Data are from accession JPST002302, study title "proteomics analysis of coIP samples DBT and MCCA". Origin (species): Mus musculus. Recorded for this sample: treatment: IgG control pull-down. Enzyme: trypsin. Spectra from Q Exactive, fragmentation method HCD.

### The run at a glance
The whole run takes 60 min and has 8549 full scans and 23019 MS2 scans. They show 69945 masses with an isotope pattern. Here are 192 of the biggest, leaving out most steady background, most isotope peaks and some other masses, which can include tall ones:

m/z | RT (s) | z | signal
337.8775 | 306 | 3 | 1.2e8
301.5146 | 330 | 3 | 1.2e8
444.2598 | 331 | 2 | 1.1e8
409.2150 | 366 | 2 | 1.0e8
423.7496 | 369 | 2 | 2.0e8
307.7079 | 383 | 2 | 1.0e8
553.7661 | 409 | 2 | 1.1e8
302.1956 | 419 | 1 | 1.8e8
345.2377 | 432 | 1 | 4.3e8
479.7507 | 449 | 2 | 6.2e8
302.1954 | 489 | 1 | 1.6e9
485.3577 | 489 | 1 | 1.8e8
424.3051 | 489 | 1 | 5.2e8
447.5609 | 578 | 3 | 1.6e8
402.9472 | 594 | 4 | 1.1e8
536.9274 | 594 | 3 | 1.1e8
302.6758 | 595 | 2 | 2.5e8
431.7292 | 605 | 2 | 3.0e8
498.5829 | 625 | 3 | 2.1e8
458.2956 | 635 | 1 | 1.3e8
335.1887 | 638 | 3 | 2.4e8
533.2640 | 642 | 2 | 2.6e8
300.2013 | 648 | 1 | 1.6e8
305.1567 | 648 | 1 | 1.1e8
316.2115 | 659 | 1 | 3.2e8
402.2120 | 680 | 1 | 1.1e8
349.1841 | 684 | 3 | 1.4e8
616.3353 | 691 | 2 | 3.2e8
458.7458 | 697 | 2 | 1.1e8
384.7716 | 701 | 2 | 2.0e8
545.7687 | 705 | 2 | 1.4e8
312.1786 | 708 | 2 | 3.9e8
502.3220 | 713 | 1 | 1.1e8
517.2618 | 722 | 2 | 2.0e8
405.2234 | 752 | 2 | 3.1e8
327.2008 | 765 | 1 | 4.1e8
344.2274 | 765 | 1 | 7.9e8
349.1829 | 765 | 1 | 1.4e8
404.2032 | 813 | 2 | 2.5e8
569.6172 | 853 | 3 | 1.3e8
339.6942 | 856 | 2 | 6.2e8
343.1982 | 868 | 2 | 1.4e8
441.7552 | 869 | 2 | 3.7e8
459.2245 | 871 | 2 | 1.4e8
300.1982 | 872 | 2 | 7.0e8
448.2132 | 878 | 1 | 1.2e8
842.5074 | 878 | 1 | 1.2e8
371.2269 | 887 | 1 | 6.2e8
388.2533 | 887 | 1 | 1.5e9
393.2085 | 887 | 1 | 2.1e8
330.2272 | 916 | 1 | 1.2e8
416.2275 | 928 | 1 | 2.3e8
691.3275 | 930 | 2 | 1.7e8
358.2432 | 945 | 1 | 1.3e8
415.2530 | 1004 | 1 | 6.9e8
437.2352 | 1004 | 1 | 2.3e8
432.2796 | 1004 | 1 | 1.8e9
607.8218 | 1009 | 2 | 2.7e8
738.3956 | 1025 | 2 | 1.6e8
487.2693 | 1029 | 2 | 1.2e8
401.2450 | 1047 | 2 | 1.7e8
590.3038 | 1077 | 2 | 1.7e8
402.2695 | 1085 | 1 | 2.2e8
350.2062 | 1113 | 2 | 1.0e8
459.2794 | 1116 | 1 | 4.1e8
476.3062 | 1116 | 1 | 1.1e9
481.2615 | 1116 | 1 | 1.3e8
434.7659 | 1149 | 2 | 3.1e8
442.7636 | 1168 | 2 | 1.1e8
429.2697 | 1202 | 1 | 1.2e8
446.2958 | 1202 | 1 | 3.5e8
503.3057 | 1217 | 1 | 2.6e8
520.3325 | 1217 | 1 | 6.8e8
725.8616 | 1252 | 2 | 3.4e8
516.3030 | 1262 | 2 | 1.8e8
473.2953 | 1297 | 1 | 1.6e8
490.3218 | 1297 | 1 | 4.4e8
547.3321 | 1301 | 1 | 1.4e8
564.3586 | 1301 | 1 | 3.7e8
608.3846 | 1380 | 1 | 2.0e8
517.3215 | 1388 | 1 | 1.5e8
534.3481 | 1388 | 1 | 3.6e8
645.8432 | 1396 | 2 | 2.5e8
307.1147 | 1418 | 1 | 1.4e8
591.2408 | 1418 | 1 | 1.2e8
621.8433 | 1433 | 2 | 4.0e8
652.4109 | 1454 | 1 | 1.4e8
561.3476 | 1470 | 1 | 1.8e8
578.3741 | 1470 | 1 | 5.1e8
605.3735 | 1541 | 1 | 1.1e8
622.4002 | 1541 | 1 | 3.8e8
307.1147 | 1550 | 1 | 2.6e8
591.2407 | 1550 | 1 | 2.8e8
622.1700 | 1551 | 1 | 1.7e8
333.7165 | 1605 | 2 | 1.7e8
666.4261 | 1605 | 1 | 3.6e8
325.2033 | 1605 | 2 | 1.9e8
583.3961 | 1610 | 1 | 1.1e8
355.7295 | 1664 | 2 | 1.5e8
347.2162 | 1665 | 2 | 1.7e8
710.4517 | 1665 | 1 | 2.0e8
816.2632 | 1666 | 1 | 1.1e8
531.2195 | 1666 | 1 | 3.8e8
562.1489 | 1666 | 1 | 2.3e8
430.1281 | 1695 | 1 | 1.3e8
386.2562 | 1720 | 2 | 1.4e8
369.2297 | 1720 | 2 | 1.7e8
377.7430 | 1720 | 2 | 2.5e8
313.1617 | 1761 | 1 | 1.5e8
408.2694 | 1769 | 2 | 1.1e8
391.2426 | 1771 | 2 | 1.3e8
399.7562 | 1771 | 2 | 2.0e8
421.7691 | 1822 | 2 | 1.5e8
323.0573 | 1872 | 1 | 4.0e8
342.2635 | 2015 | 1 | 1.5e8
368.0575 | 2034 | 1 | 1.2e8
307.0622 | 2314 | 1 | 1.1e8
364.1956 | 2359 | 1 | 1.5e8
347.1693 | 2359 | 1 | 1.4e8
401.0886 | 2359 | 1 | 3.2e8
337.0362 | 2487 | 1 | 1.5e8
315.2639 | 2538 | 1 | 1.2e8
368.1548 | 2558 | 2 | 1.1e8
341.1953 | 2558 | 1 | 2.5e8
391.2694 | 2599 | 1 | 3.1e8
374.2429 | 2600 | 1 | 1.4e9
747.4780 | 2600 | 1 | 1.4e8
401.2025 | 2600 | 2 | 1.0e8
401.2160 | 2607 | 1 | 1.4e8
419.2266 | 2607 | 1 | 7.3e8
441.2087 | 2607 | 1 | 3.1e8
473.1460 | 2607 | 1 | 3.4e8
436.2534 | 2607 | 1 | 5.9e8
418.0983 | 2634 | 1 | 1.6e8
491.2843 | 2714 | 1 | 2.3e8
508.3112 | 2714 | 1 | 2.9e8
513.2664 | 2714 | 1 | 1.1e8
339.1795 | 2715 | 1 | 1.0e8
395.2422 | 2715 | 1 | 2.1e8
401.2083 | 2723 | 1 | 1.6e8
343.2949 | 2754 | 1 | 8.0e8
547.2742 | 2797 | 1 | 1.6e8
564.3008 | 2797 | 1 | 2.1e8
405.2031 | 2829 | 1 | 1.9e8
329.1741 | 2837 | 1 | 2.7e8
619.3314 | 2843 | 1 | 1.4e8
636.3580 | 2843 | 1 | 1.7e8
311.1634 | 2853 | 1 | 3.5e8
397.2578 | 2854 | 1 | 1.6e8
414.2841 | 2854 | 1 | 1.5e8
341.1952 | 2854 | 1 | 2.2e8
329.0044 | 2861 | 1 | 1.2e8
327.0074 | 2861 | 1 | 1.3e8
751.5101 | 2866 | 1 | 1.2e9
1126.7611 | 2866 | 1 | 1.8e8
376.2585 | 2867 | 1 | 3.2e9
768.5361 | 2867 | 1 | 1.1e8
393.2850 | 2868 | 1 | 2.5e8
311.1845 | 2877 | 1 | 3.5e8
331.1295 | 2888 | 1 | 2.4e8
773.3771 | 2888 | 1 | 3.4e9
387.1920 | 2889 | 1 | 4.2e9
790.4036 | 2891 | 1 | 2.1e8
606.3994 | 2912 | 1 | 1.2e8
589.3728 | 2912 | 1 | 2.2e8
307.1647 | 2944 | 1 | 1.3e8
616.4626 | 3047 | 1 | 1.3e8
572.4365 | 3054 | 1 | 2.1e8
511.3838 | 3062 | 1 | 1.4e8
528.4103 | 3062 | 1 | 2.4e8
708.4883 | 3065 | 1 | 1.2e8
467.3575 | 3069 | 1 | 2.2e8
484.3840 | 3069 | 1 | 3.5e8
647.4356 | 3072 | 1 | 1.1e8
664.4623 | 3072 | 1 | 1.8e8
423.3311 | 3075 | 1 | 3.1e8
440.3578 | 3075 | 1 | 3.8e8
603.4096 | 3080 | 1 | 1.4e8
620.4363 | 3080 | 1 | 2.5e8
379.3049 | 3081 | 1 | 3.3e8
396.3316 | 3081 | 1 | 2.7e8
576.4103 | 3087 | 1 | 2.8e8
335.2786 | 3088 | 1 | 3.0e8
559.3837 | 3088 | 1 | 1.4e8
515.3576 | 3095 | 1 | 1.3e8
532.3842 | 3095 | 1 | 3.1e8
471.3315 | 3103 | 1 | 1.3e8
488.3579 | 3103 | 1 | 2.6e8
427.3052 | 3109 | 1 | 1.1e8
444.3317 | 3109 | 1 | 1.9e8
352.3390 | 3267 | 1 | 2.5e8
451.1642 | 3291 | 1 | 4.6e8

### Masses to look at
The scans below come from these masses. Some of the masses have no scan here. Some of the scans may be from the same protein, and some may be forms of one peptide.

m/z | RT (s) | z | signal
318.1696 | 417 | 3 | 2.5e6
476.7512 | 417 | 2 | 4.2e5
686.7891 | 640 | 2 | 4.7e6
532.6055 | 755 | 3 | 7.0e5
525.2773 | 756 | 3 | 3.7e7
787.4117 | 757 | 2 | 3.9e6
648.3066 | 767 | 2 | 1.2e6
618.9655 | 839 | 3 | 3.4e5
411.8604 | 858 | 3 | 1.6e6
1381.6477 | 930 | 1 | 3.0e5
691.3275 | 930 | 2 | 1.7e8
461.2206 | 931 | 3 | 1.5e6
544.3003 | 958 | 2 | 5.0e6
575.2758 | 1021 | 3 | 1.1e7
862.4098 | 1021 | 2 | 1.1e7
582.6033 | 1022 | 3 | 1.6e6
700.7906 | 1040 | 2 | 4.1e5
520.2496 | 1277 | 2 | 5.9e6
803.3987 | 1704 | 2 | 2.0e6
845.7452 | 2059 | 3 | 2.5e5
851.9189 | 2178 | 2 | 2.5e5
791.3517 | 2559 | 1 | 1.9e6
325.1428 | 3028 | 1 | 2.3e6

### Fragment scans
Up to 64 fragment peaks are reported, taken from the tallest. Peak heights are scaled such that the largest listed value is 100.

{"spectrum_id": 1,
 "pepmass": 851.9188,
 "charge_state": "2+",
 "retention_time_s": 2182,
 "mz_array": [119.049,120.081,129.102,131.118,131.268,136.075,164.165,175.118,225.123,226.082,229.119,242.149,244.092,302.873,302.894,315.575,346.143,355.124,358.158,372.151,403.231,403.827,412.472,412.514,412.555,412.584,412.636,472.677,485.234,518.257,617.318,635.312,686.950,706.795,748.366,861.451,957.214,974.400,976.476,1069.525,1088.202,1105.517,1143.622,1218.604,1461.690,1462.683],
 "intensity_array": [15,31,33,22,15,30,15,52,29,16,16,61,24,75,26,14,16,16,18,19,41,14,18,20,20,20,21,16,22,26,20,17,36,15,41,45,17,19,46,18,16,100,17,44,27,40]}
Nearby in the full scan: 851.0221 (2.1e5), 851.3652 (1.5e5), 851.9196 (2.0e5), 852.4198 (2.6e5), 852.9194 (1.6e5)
Best hit: LQNEIEDLMVDVER
Reliability: almost certain
Labelled peaks: 175.118 = y1 | 225.123 = b2-NH3 | 226.082 = int(NE-H2O) | 229.119 = int(DL) | 242.149 = b2 | 244.092 = int(NE) | 346.143 = int(MVD) | 358.158 = int(IED) | 372.151 = int(QNE) | 403.231 = y3 | 485.234 = b4 | 518.257 = y4 | 617.318 = y5 | 748.366 = y6 | 861.451 = y7 | 976.476 = y8 | 1105.517 = y9 | 1218.604 = y10 | 1461.690 = y12 | 1462.683 = y12 isotope

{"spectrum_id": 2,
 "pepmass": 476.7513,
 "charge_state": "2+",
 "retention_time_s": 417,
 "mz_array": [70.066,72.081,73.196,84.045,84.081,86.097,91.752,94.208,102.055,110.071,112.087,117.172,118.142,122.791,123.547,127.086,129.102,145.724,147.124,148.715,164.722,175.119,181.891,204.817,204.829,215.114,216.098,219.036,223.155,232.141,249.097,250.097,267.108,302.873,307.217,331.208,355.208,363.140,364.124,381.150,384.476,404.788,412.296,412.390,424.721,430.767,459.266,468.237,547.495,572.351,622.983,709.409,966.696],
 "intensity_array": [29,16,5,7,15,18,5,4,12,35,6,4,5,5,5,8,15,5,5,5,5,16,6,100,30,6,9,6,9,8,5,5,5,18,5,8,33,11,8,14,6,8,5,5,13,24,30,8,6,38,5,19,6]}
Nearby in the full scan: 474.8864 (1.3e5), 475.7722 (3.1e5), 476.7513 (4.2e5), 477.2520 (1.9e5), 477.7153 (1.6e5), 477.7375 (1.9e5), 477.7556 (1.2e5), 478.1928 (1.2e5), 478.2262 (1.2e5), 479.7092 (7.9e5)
Best hit: NEHIQVGR
Reliability: almost certain
Labelled peaks: 72.081 = immonium V | 84.045 = immonium E-H2O | 86.097 = immonium L/I | 102.055 = immonium E | 110.071 = immonium H | 112.087 = immonium R-NH3 | 175.119 = y1 | 215.114 = y2-NH3 | 216.098 = a2 | 232.141 = y2 | 249.097 = int(EH-H2O) | 267.108 = int(EH) | 331.208 = y3 | 355.208 = y6++ | 363.140 = b3-H2O | 364.124 = b3-NH3 | 381.150 = b3 | 459.266 = y4 | 468.237 = precursor-NH3++ | 572.351 = y5 | 709.409 = y6

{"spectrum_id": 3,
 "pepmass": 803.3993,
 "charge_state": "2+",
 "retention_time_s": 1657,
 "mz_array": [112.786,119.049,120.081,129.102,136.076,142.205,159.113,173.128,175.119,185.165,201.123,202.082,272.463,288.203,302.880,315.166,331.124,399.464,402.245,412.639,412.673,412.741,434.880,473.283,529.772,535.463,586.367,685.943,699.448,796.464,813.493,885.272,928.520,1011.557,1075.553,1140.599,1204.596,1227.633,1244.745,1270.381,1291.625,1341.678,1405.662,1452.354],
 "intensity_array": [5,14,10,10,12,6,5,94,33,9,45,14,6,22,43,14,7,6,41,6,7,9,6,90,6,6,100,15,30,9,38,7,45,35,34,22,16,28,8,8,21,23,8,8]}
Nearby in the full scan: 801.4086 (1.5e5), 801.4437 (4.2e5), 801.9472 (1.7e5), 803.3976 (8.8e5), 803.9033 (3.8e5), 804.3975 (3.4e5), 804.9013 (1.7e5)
Best hit: SLNSEM(ox)DNILANLR
Reliability: almost certain
Labelled peaks: 173.128 = a2 | 175.119 = y1 | 201.123 = b2 | 202.082 = int(NS) | 288.203 = y2 | 315.166 = b3 | 331.124 = int(NSE) | 402.245 = y3 | 473.283 = y4 | 529.772 = y9-NH3++ | 586.367 = y5 | 699.448 = y6 | 796.464 = y7-NH3 | 813.493 = y7 | 928.520 = y8 | 1011.557 = y9-CH4SO | 1075.553 = y9 | 1140.599 = y10-CH4SO | 1204.596 = y10 | 1227.633 = y11-CH4SO | 1291.625 = y11 | 1341.678 = y12-CH4SO | 1405.662 = y12

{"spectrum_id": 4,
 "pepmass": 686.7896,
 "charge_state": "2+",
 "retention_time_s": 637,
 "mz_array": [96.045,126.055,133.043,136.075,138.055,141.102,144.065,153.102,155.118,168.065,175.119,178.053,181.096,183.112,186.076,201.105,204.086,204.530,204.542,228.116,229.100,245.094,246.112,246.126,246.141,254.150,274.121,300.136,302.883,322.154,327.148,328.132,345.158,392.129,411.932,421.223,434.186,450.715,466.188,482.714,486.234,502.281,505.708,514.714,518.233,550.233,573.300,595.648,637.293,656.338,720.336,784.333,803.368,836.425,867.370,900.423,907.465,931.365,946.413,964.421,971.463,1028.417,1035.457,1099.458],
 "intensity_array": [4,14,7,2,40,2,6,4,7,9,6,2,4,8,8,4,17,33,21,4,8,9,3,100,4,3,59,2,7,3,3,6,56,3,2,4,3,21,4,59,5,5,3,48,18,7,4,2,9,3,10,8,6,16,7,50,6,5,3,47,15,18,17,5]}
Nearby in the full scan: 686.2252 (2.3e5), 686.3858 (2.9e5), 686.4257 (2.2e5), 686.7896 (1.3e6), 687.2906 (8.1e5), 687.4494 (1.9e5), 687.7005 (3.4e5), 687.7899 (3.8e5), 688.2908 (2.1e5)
Best hit: C(cam)LAPM(diox)MSEVM(ox)R
Reliability: about even
Other candidates: C(cam)LAPMM(diox)SEVM(ox)R (about even)
Positional isomers that this scan does not fully resolve.
Labelled peaks, taking the likeliest candidate: 133.043 = a1 | 175.119 = y1 | 246.126 = a2 | 274.121 = b2 | 322.154 = y2 | 327.148 = b3-H2O | 345.158 = b3 | 392.129 = int(PM(diox)M) | 421.223 = y3 | 434.186 = y7-CH4SO++ | 466.188 = y7++ | 482.714 = y8-CH4SO++ | 505.708 = y8-H2O++ | 514.714 = y8++ | 518.233 = y9-CH4SO++ | 550.233 = y9++ | 573.300 = y5-CH4SO | 637.293 = y5 | 867.370 = y7-CH4SO | 931.365 = y7 | 964.421 = y8-CH4SO | 1028.417 = y8 | 1035.457 = y9-CH4SO | 1099.458 = y9

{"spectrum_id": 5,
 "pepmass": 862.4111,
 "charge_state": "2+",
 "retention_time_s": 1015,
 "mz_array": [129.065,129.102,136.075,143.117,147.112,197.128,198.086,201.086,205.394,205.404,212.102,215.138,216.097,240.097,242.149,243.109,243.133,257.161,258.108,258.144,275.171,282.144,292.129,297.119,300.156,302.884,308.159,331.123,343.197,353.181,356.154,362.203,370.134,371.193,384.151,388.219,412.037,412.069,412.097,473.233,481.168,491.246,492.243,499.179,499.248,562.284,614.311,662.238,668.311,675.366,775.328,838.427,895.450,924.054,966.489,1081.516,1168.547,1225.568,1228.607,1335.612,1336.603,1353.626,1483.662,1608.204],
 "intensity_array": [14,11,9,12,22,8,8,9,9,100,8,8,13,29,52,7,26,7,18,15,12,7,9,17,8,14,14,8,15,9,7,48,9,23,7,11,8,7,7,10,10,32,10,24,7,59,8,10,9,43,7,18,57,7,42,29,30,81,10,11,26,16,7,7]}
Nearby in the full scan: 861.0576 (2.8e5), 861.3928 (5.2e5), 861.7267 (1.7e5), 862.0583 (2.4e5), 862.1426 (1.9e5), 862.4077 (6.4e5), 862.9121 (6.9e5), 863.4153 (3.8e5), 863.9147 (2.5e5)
Best hit: AGLEQGSDAGYLAESQK
Reliability: almost certain
Labelled peaks: 129.065 = b2 | 129.102 = y1-H2O | 136.075 = immonium Y | 147.112 = y1 | 198.086 = int(SQ-H2O) | 201.086 = int(AE) | 215.138 = int(LE-CO) | 216.097 = int(SQ) | 240.097 = int(EQ-H2O) | 242.149 = b3 | 243.133 = int(LE) | 257.161 = y2-H2O | 258.108 = int(EQ) | 258.144 = y2-NH3 | 275.171 = y2 | 282.144 = int(GLE-H2O) | 292.129 = int(AGY) | 300.156 = int(GLE) | 331.123 = int(GSDA) | 343.197 = a4 | 353.181 = b4-H2O | 362.203 = y3 | 371.193 = b4 | 473.233 = y4-H2O | 491.246 = y4 | 499.248 = b5 | 562.284 = y5 | 668.311 = y13-H2O++ | 675.366 = y6 | 838.427 = y7 | 895.450 = y8 | 966.489 = y9 | 1081.516 = y10 | 1168.547 = y11 | 1225.568 = y12 | 1335.612 = y13-H2O | 1336.603 = y13-NH3 | 1353.626 = y13

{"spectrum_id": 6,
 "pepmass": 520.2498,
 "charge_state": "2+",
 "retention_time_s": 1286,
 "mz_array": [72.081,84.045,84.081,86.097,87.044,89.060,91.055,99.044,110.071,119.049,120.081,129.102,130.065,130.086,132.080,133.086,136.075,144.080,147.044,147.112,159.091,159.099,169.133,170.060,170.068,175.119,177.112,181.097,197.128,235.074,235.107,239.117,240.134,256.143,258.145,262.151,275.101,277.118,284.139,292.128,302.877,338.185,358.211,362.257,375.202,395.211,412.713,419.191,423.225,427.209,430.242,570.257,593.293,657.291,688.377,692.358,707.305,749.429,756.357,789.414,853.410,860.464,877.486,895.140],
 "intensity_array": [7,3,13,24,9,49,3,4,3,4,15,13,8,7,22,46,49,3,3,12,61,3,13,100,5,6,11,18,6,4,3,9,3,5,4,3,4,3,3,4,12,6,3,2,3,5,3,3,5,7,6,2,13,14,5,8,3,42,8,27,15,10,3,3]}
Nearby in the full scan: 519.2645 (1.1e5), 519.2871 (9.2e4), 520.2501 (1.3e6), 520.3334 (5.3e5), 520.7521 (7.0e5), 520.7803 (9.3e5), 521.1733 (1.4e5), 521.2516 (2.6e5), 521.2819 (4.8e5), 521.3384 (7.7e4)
Best hit: WPVSM(ox)FEK
Reliability: almost certain
Labelled peaks: 72.081 = immonium V | 84.045 = immonium E-H2O | 84.081 = immonium K-NH3 | 120.081 = immonium F | 129.102 = y1-H2O | 130.086 = y1-NH3 | 147.112 = y1 | 159.091 = immonium W | 256.143 = a2 | 258.145 = y2-H2O | 277.118 = y4-NH3++ | 284.139 = b2 | 395.211 = y7-CH4SO++ | 423.225 = y3 | 427.209 = y7++ | 570.257 = y4 | 593.293 = y5-CH4SO | 657.291 = y5 | 692.358 = y6-CH4SO | 707.305 = int(PVSM(ox)FE) | 756.357 = y6 | 789.414 = y7-CH4SO | 853.410 = y7

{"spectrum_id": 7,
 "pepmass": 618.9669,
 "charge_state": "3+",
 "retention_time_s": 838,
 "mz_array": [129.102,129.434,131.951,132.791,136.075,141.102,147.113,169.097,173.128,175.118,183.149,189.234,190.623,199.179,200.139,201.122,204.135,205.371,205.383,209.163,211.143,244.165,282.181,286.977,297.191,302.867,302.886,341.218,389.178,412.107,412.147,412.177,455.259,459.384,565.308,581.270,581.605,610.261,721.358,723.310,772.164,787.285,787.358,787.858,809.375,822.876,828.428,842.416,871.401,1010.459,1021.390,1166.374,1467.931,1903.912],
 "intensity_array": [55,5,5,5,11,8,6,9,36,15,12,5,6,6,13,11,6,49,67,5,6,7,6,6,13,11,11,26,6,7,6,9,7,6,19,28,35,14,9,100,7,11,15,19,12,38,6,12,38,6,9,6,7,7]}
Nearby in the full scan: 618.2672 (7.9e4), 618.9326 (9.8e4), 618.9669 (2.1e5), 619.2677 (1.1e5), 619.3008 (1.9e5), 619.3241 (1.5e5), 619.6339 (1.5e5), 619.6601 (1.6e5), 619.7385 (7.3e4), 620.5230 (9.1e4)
Best hit: LPAKPEVSSDEDVQYR, carrying a sodium ion in place of a proton (+21.982 Da) at an undetermined site
Reliability: highly likely
Labelled peaks: 136.075 = immonium Y | 175.118 = y1 | 183.149 = a2 | 211.143 = b2 | 282.181 = b3 | 297.191 = int(PAK) | 455.259 = b9++ | 565.308 = y4 | 581.270 = y15+++ | 581.605 = y15+++ isotope | 610.261 = y10++ | 723.310 = y12++ | 787.358 = y13++ | 787.858 = y13++ isotope | 809.375 = y6 | 822.876 = y14++ | 871.401 = y15++

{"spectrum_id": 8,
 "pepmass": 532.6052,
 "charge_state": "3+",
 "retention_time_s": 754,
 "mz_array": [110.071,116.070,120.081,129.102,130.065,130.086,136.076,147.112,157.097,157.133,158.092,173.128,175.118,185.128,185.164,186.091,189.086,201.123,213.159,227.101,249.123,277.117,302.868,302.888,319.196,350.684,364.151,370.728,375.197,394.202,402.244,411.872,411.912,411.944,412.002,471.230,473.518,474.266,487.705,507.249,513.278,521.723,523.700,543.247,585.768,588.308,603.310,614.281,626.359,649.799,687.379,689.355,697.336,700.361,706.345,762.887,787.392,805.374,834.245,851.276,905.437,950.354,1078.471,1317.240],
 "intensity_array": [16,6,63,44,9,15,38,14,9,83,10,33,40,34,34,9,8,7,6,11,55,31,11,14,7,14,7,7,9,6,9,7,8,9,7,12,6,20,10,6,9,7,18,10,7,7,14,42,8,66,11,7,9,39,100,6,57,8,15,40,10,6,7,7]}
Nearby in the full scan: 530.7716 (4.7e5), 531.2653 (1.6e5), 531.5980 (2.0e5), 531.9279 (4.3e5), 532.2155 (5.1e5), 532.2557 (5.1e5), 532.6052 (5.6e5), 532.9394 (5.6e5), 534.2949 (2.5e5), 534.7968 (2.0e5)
Best hit: ALLAGKDSETGENIR plus a sodium ion in place of a proton (+21.982 Da), site not determined
Reliability: highly likely
Labelled peaks: 157.133 = a2 | 158.092 = y1-NH3 | 175.118 = y1 | 185.128 = b2 | 402.244 = y3 | 471.230 = y13+++ | 513.278 = y4-H2O | 521.723 = y9++ | 585.768 = y10++ | 588.308 = y5 | 614.281 = y11++ | 649.799 = y12++ | 689.355 = y6 | 697.336 = y13-H2O++ | 706.345 = y13++ | 762.887 = y14++ | 905.437 = y8

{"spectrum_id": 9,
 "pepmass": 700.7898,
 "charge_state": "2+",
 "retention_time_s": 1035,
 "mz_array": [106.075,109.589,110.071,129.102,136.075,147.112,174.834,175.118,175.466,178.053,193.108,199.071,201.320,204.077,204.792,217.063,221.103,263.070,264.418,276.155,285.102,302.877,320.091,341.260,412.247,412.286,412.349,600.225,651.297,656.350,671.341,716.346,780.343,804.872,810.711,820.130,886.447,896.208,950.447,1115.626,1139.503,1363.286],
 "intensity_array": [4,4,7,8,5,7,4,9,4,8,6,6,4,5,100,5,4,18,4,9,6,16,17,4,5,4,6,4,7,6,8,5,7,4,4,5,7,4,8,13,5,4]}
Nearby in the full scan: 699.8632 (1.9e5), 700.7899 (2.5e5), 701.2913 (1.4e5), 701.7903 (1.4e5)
Best hit: M(ox)DGMGIEM(ox)IDEK
Reliability: almost certain
Labelled peaks: 129.102 = y1-H2O | 147.112 = y1 | 199.071 = b2-CH4SO | 263.070 = b2 | 276.155 = y2 | 320.091 = b3 | 651.297 = y5 | 716.346 = y6-CH4SO | 780.343 = y6 | 886.447 = y8-CH4SO | 950.447 = y8

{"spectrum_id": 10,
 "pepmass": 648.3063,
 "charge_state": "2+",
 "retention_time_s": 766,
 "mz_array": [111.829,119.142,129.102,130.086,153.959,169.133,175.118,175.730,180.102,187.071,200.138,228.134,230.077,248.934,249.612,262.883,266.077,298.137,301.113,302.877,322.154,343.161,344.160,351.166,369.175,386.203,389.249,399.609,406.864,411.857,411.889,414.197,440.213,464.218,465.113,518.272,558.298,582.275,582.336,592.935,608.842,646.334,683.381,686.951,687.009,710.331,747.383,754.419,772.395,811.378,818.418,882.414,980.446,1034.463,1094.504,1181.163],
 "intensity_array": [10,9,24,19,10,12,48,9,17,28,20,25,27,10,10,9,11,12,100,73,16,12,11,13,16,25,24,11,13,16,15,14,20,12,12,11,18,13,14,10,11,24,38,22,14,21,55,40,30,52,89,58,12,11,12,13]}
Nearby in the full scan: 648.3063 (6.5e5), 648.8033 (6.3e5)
Best hit: ADNLATQM(ox)LM(ox)R
Reliability: almost certain
Labelled peaks: 175.118 = y1 | 187.071 = b2 | 301.113 = b3 | 322.154 = y2 | 343.161 = int(DNL) | 386.203 = a4 | 414.197 = b4 | 518.272 = y4-CH4SO | 582.275 = y4 | 646.334 = y5-CH4SO | 710.331 = y5 | 747.383 = y6-CH4SO | 811.378 = y6 | 818.418 = y7-CH4SO | 882.414 = y7

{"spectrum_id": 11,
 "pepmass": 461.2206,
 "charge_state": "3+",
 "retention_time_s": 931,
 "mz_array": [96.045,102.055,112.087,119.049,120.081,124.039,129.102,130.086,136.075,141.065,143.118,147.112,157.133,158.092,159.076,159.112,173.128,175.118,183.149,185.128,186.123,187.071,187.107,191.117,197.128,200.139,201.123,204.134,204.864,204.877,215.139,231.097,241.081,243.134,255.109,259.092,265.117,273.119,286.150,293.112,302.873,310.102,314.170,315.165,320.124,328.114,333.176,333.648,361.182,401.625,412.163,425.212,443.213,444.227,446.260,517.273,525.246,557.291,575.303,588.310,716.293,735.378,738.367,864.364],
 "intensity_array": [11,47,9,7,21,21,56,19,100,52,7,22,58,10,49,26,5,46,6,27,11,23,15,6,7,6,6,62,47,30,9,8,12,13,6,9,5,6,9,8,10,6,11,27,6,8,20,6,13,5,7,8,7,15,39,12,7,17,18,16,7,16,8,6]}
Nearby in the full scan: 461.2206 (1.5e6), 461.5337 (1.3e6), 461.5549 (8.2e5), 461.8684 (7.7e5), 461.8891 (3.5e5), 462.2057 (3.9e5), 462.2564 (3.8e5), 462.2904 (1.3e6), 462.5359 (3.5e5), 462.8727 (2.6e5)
Best hit: ALEESNYELEGK
Reliability: almost certain
Labelled peaks: 102.055 = immonium E | 129.102 = y1-H2O | 130.086 = y1-NH3 | 136.075 = immonium Y | 147.112 = y1 | 157.133 = a2 | 185.128 = b2 | 186.123 = y2-H2O | 187.107 = y2-NH3 | 204.134 = y2 | 314.170 = b3 | 315.165 = y3-H2O | 333.176 = y3 | 443.213 = b4 | 446.260 = y4 | 557.291 = y5-H2O | 575.303 = y5 | 738.367 = y6

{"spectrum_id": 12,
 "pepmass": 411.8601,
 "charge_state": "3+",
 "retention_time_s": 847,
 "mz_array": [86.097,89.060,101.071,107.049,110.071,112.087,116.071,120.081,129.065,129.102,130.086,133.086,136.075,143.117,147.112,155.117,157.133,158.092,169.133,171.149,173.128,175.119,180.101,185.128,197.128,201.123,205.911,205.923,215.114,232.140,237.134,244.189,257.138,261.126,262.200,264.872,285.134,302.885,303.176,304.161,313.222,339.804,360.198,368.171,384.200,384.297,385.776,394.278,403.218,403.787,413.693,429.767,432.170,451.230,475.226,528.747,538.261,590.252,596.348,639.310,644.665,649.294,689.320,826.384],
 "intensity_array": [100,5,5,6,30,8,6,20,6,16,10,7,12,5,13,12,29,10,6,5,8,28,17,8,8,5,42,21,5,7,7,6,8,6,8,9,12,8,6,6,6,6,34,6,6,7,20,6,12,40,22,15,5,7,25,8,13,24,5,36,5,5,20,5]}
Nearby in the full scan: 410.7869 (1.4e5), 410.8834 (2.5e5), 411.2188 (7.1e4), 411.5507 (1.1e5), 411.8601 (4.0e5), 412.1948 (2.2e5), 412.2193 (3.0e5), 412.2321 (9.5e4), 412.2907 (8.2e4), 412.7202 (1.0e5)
Best hit: LM(ox)FHVDN(deam)GAGR
Reliability: almost certain
Labelled peaks: 86.097 = immonium L/I | 110.071 = immonium H | 112.087 = immonium R-NH3 | 120.081 = immonium F | 158.092 = y1-NH3 | 175.119 = y1 | 197.128 = b2-CH4SO | 215.114 = y2-NH3 | 232.140 = y2 | 261.126 = b2 | 303.176 = y3 | 360.198 = y4 | 384.200 = int(FHV) | 413.693 = y8++ | 432.170 = int(M(ox)FH) | 475.226 = y5 | 590.252 = y6 | 689.320 = y7 | 826.384 = y8

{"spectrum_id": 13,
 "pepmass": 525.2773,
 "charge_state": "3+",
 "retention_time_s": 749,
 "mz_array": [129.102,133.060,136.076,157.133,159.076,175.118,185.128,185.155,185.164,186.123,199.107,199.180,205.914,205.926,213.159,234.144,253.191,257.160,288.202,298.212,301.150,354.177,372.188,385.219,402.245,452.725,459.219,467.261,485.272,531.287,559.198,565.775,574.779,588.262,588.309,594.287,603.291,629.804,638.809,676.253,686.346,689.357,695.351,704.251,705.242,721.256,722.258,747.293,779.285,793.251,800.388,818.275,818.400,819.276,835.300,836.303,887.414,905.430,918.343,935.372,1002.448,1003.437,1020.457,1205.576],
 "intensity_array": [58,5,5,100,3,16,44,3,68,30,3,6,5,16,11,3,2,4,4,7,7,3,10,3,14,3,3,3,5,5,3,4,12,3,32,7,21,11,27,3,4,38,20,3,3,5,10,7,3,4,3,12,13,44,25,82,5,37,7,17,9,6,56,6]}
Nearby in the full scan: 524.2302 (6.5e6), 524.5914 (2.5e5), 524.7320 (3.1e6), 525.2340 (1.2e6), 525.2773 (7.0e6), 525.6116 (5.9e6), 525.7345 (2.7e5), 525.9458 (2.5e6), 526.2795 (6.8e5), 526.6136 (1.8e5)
Compared with scan 8, this peptide measures about 21.98 Da lighter. Shared peaks include scan 8's b2, y1, y3, y5, y6 and y8. Moved by the same mass, divided by the ion's charge: that scan's y10++ to 574.779, y11++ to 603.291, y12++ to 638.809, y13++ to 695.351.
Best hit: ALLAGKDSETGENIR
Reliability: almost certain
Labelled peaks: 157.133 = a2 | 159.076 = int(TG) | 175.118 = y1 | 185.128 = b2 | 186.123 = int(GK) | 257.160 = int(AGK) | 288.202 = y2 | 298.212 = b3 | 301.150 = int(GKD) | 372.188 = int(AGKD) | 385.219 = y3-NH3 | 402.245 = y3 | 531.287 = y4 | 565.775 = y10-H2O++ | 574.779 = y10++ | 588.309 = y5 | 594.287 = y11-H2O++ | 603.291 = y11++ | 629.804 = y12-H2O++ | 638.809 = y12++ | 686.346 = y13-H2O++ | 689.357 = y6 | 695.351 = y13++ | 800.388 = y7-H2O | 818.400 = y7 | 887.414 = y8-H2O | 905.430 = y8 | 1002.448 = y9-H2O | 1003.437 = y9-NH3 | 1020.457 = y9 | 1205.576 = y11

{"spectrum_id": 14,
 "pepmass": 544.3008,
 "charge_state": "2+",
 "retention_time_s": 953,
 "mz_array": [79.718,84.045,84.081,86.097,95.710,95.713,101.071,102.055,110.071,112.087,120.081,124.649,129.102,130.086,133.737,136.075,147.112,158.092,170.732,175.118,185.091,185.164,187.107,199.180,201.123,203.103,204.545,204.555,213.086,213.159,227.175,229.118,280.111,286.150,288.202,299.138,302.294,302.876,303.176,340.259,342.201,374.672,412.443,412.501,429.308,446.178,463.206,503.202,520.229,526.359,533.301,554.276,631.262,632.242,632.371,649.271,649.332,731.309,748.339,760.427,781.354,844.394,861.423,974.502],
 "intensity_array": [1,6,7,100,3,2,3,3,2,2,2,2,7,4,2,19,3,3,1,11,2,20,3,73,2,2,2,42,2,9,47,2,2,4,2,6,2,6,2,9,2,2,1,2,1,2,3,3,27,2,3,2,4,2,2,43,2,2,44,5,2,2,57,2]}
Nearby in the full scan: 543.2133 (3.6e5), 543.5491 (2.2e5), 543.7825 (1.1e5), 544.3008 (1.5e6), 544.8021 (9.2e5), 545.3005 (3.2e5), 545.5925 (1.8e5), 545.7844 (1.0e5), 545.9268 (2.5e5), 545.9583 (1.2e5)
Best hit: LIIVEGC(cam)QR
Reliability: almost certain
Labelled peaks: 84.045 = immonium E-H2O | 86.097 = immonium L/I | 101.071 = immonium Q | 102.055 = immonium E | 112.087 = immonium R-NH3 | 158.092 = y1-NH3 | 175.118 = y1 | 185.164 = int(IV-CO) | 199.180 = a2 | 201.123 = int(VE-CO) | 213.159 = int(IV) | 227.175 = b2 | 229.118 = int(VE) | 286.150 = y2-NH3 | 303.176 = y2 | 340.259 = b3 | 342.201 = int(IVE) | 374.672 = y6++ | 446.178 = y3-NH3 | 463.206 = y3 | 503.202 = y4-NH3 | 520.229 = y4 | 631.262 = y5-H2O | 632.242 = y5-NH3 | 649.271 = y5 | 731.309 = y6-NH3 | 748.339 = y6 | 844.394 = y7-NH3 | 861.423 = y7 | 974.502 = y8

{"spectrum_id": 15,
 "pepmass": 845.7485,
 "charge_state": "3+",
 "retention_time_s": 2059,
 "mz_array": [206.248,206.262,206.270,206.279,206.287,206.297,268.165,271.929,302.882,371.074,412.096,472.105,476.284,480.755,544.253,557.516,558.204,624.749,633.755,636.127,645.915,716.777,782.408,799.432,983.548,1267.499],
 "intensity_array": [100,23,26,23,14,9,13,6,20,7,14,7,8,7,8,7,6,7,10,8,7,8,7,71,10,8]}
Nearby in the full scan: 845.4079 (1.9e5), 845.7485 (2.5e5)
Best hit: none found

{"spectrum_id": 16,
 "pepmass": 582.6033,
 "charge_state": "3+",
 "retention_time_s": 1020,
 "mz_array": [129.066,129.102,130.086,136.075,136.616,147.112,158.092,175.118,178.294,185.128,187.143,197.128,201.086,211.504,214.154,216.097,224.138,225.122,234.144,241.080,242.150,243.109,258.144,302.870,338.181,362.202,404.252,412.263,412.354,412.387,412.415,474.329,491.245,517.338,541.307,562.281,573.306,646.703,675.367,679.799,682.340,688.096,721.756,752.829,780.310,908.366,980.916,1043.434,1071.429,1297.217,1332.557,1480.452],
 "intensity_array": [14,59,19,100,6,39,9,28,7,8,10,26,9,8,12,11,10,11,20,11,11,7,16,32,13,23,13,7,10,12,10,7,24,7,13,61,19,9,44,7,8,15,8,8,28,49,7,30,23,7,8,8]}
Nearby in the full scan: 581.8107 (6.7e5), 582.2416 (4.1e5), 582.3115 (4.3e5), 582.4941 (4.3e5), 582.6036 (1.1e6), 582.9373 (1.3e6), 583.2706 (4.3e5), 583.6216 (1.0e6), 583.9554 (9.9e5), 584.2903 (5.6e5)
Compared with scan 5, the neutral mass is about 21.98 Da heavier. Recurring here: scan 5's b2, b3, y1, y3, y4, y5 and y6.
Best hit: AGLEQGSDAGYLAESQK, carrying a sodium ion in place of a proton (+21.982 Da) at an undetermined site
Reliability: highly likely
Labelled peaks: 129.066 = b2 | 129.102 = y1-H2O | 130.086 = y1-NH3 | 136.075 = immonium Y | 147.112 = y1 | 185.128 = int(LA) | 201.086 = int(AE) | 214.154 = a3 | 216.097 = int(SQ) | 224.138 = b3-H2O | 242.150 = b3 | 258.144 = y2-NH3 | 362.202 = y3 | 491.245 = y4 | 562.281 = y5 | 675.367 = y6 | 752.829 = y14++ | 780.310 = b8 | 908.366 = b10 | 1043.434 = a11 | 1071.429 = b11

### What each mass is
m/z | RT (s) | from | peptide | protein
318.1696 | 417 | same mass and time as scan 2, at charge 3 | NEHIQVGR | Dnajc10
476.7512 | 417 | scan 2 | NEHIQVGR | Dnajc10
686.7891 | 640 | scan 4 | C(cam)LAPM(diox)MSEVM(ox)R (site uncertain) | Hadha
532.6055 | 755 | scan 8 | ALLAGKDSETGENIR plus a sodium ion in place of a proton (+21.982 Da), site not determined | Hspa9
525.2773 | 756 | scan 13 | ALLAGKDSETGENIR | Hspa9
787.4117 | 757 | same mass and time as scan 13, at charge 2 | ALLAGKDSETGENIR | Hspa9
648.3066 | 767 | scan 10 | ADNLATQM(ox)LM(ox)R | Srl
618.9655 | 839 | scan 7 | LPAKPEVSSDEDVQYR with a sodium ion in place of a proton (+21.982 Da); the site is not settled | Hadha
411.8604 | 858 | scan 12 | LM(ox)FHVDN(deam)GAGR | Lama2
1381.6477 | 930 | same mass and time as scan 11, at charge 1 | ALEESNYELEGK | KRT10 of Homo sapiens (or a close relative), a contaminant
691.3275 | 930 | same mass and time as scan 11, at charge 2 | ALEESNYELEGK | KRT10 of Homo sapiens (or a close relative), a contaminant
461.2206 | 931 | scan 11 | ALEESNYELEGK | KRT10 of Homo sapiens (or a close relative), a contaminant
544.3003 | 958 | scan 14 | LIIVEGC(cam)QR | Atp1a1 (or a close relative)
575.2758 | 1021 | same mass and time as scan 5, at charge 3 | AGLEQGSDAGYLAESQK | Hadha
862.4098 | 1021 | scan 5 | AGLEQGSDAGYLAESQK | Hadha
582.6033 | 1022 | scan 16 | AGLEQGSDAGYLAESQK, carrying a sodium ion in place of a proton (+21.982 Da) at an undetermined site | Hadha
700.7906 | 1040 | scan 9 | M(ox)DGMGIEM(ox)IDEK | Lama2
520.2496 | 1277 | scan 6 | WPVSM(ox)FEK | Pygb
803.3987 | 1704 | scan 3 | SLNSEM(ox)DNILANLR | Hadha
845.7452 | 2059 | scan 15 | unlabelled | -
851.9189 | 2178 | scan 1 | LQNEIEDLMVDVER | Myh6 (or a close relative)
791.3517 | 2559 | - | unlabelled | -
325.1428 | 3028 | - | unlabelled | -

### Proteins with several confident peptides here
- Scans 3, 4, 5, 7 and 16: 4 peptides of Trifunctional enzyme subunit alpha, mitochondrial (Hadha, Q8BMS1). These scans cover residues 310-326, 550-560 and 647-676 of its 763 residues.
- Scans 9 and 12: 2 peptides of Laminin subunit alpha-2 (Lama2, Q60675). These scans cover residues 2981-3003 of its 3118 residues.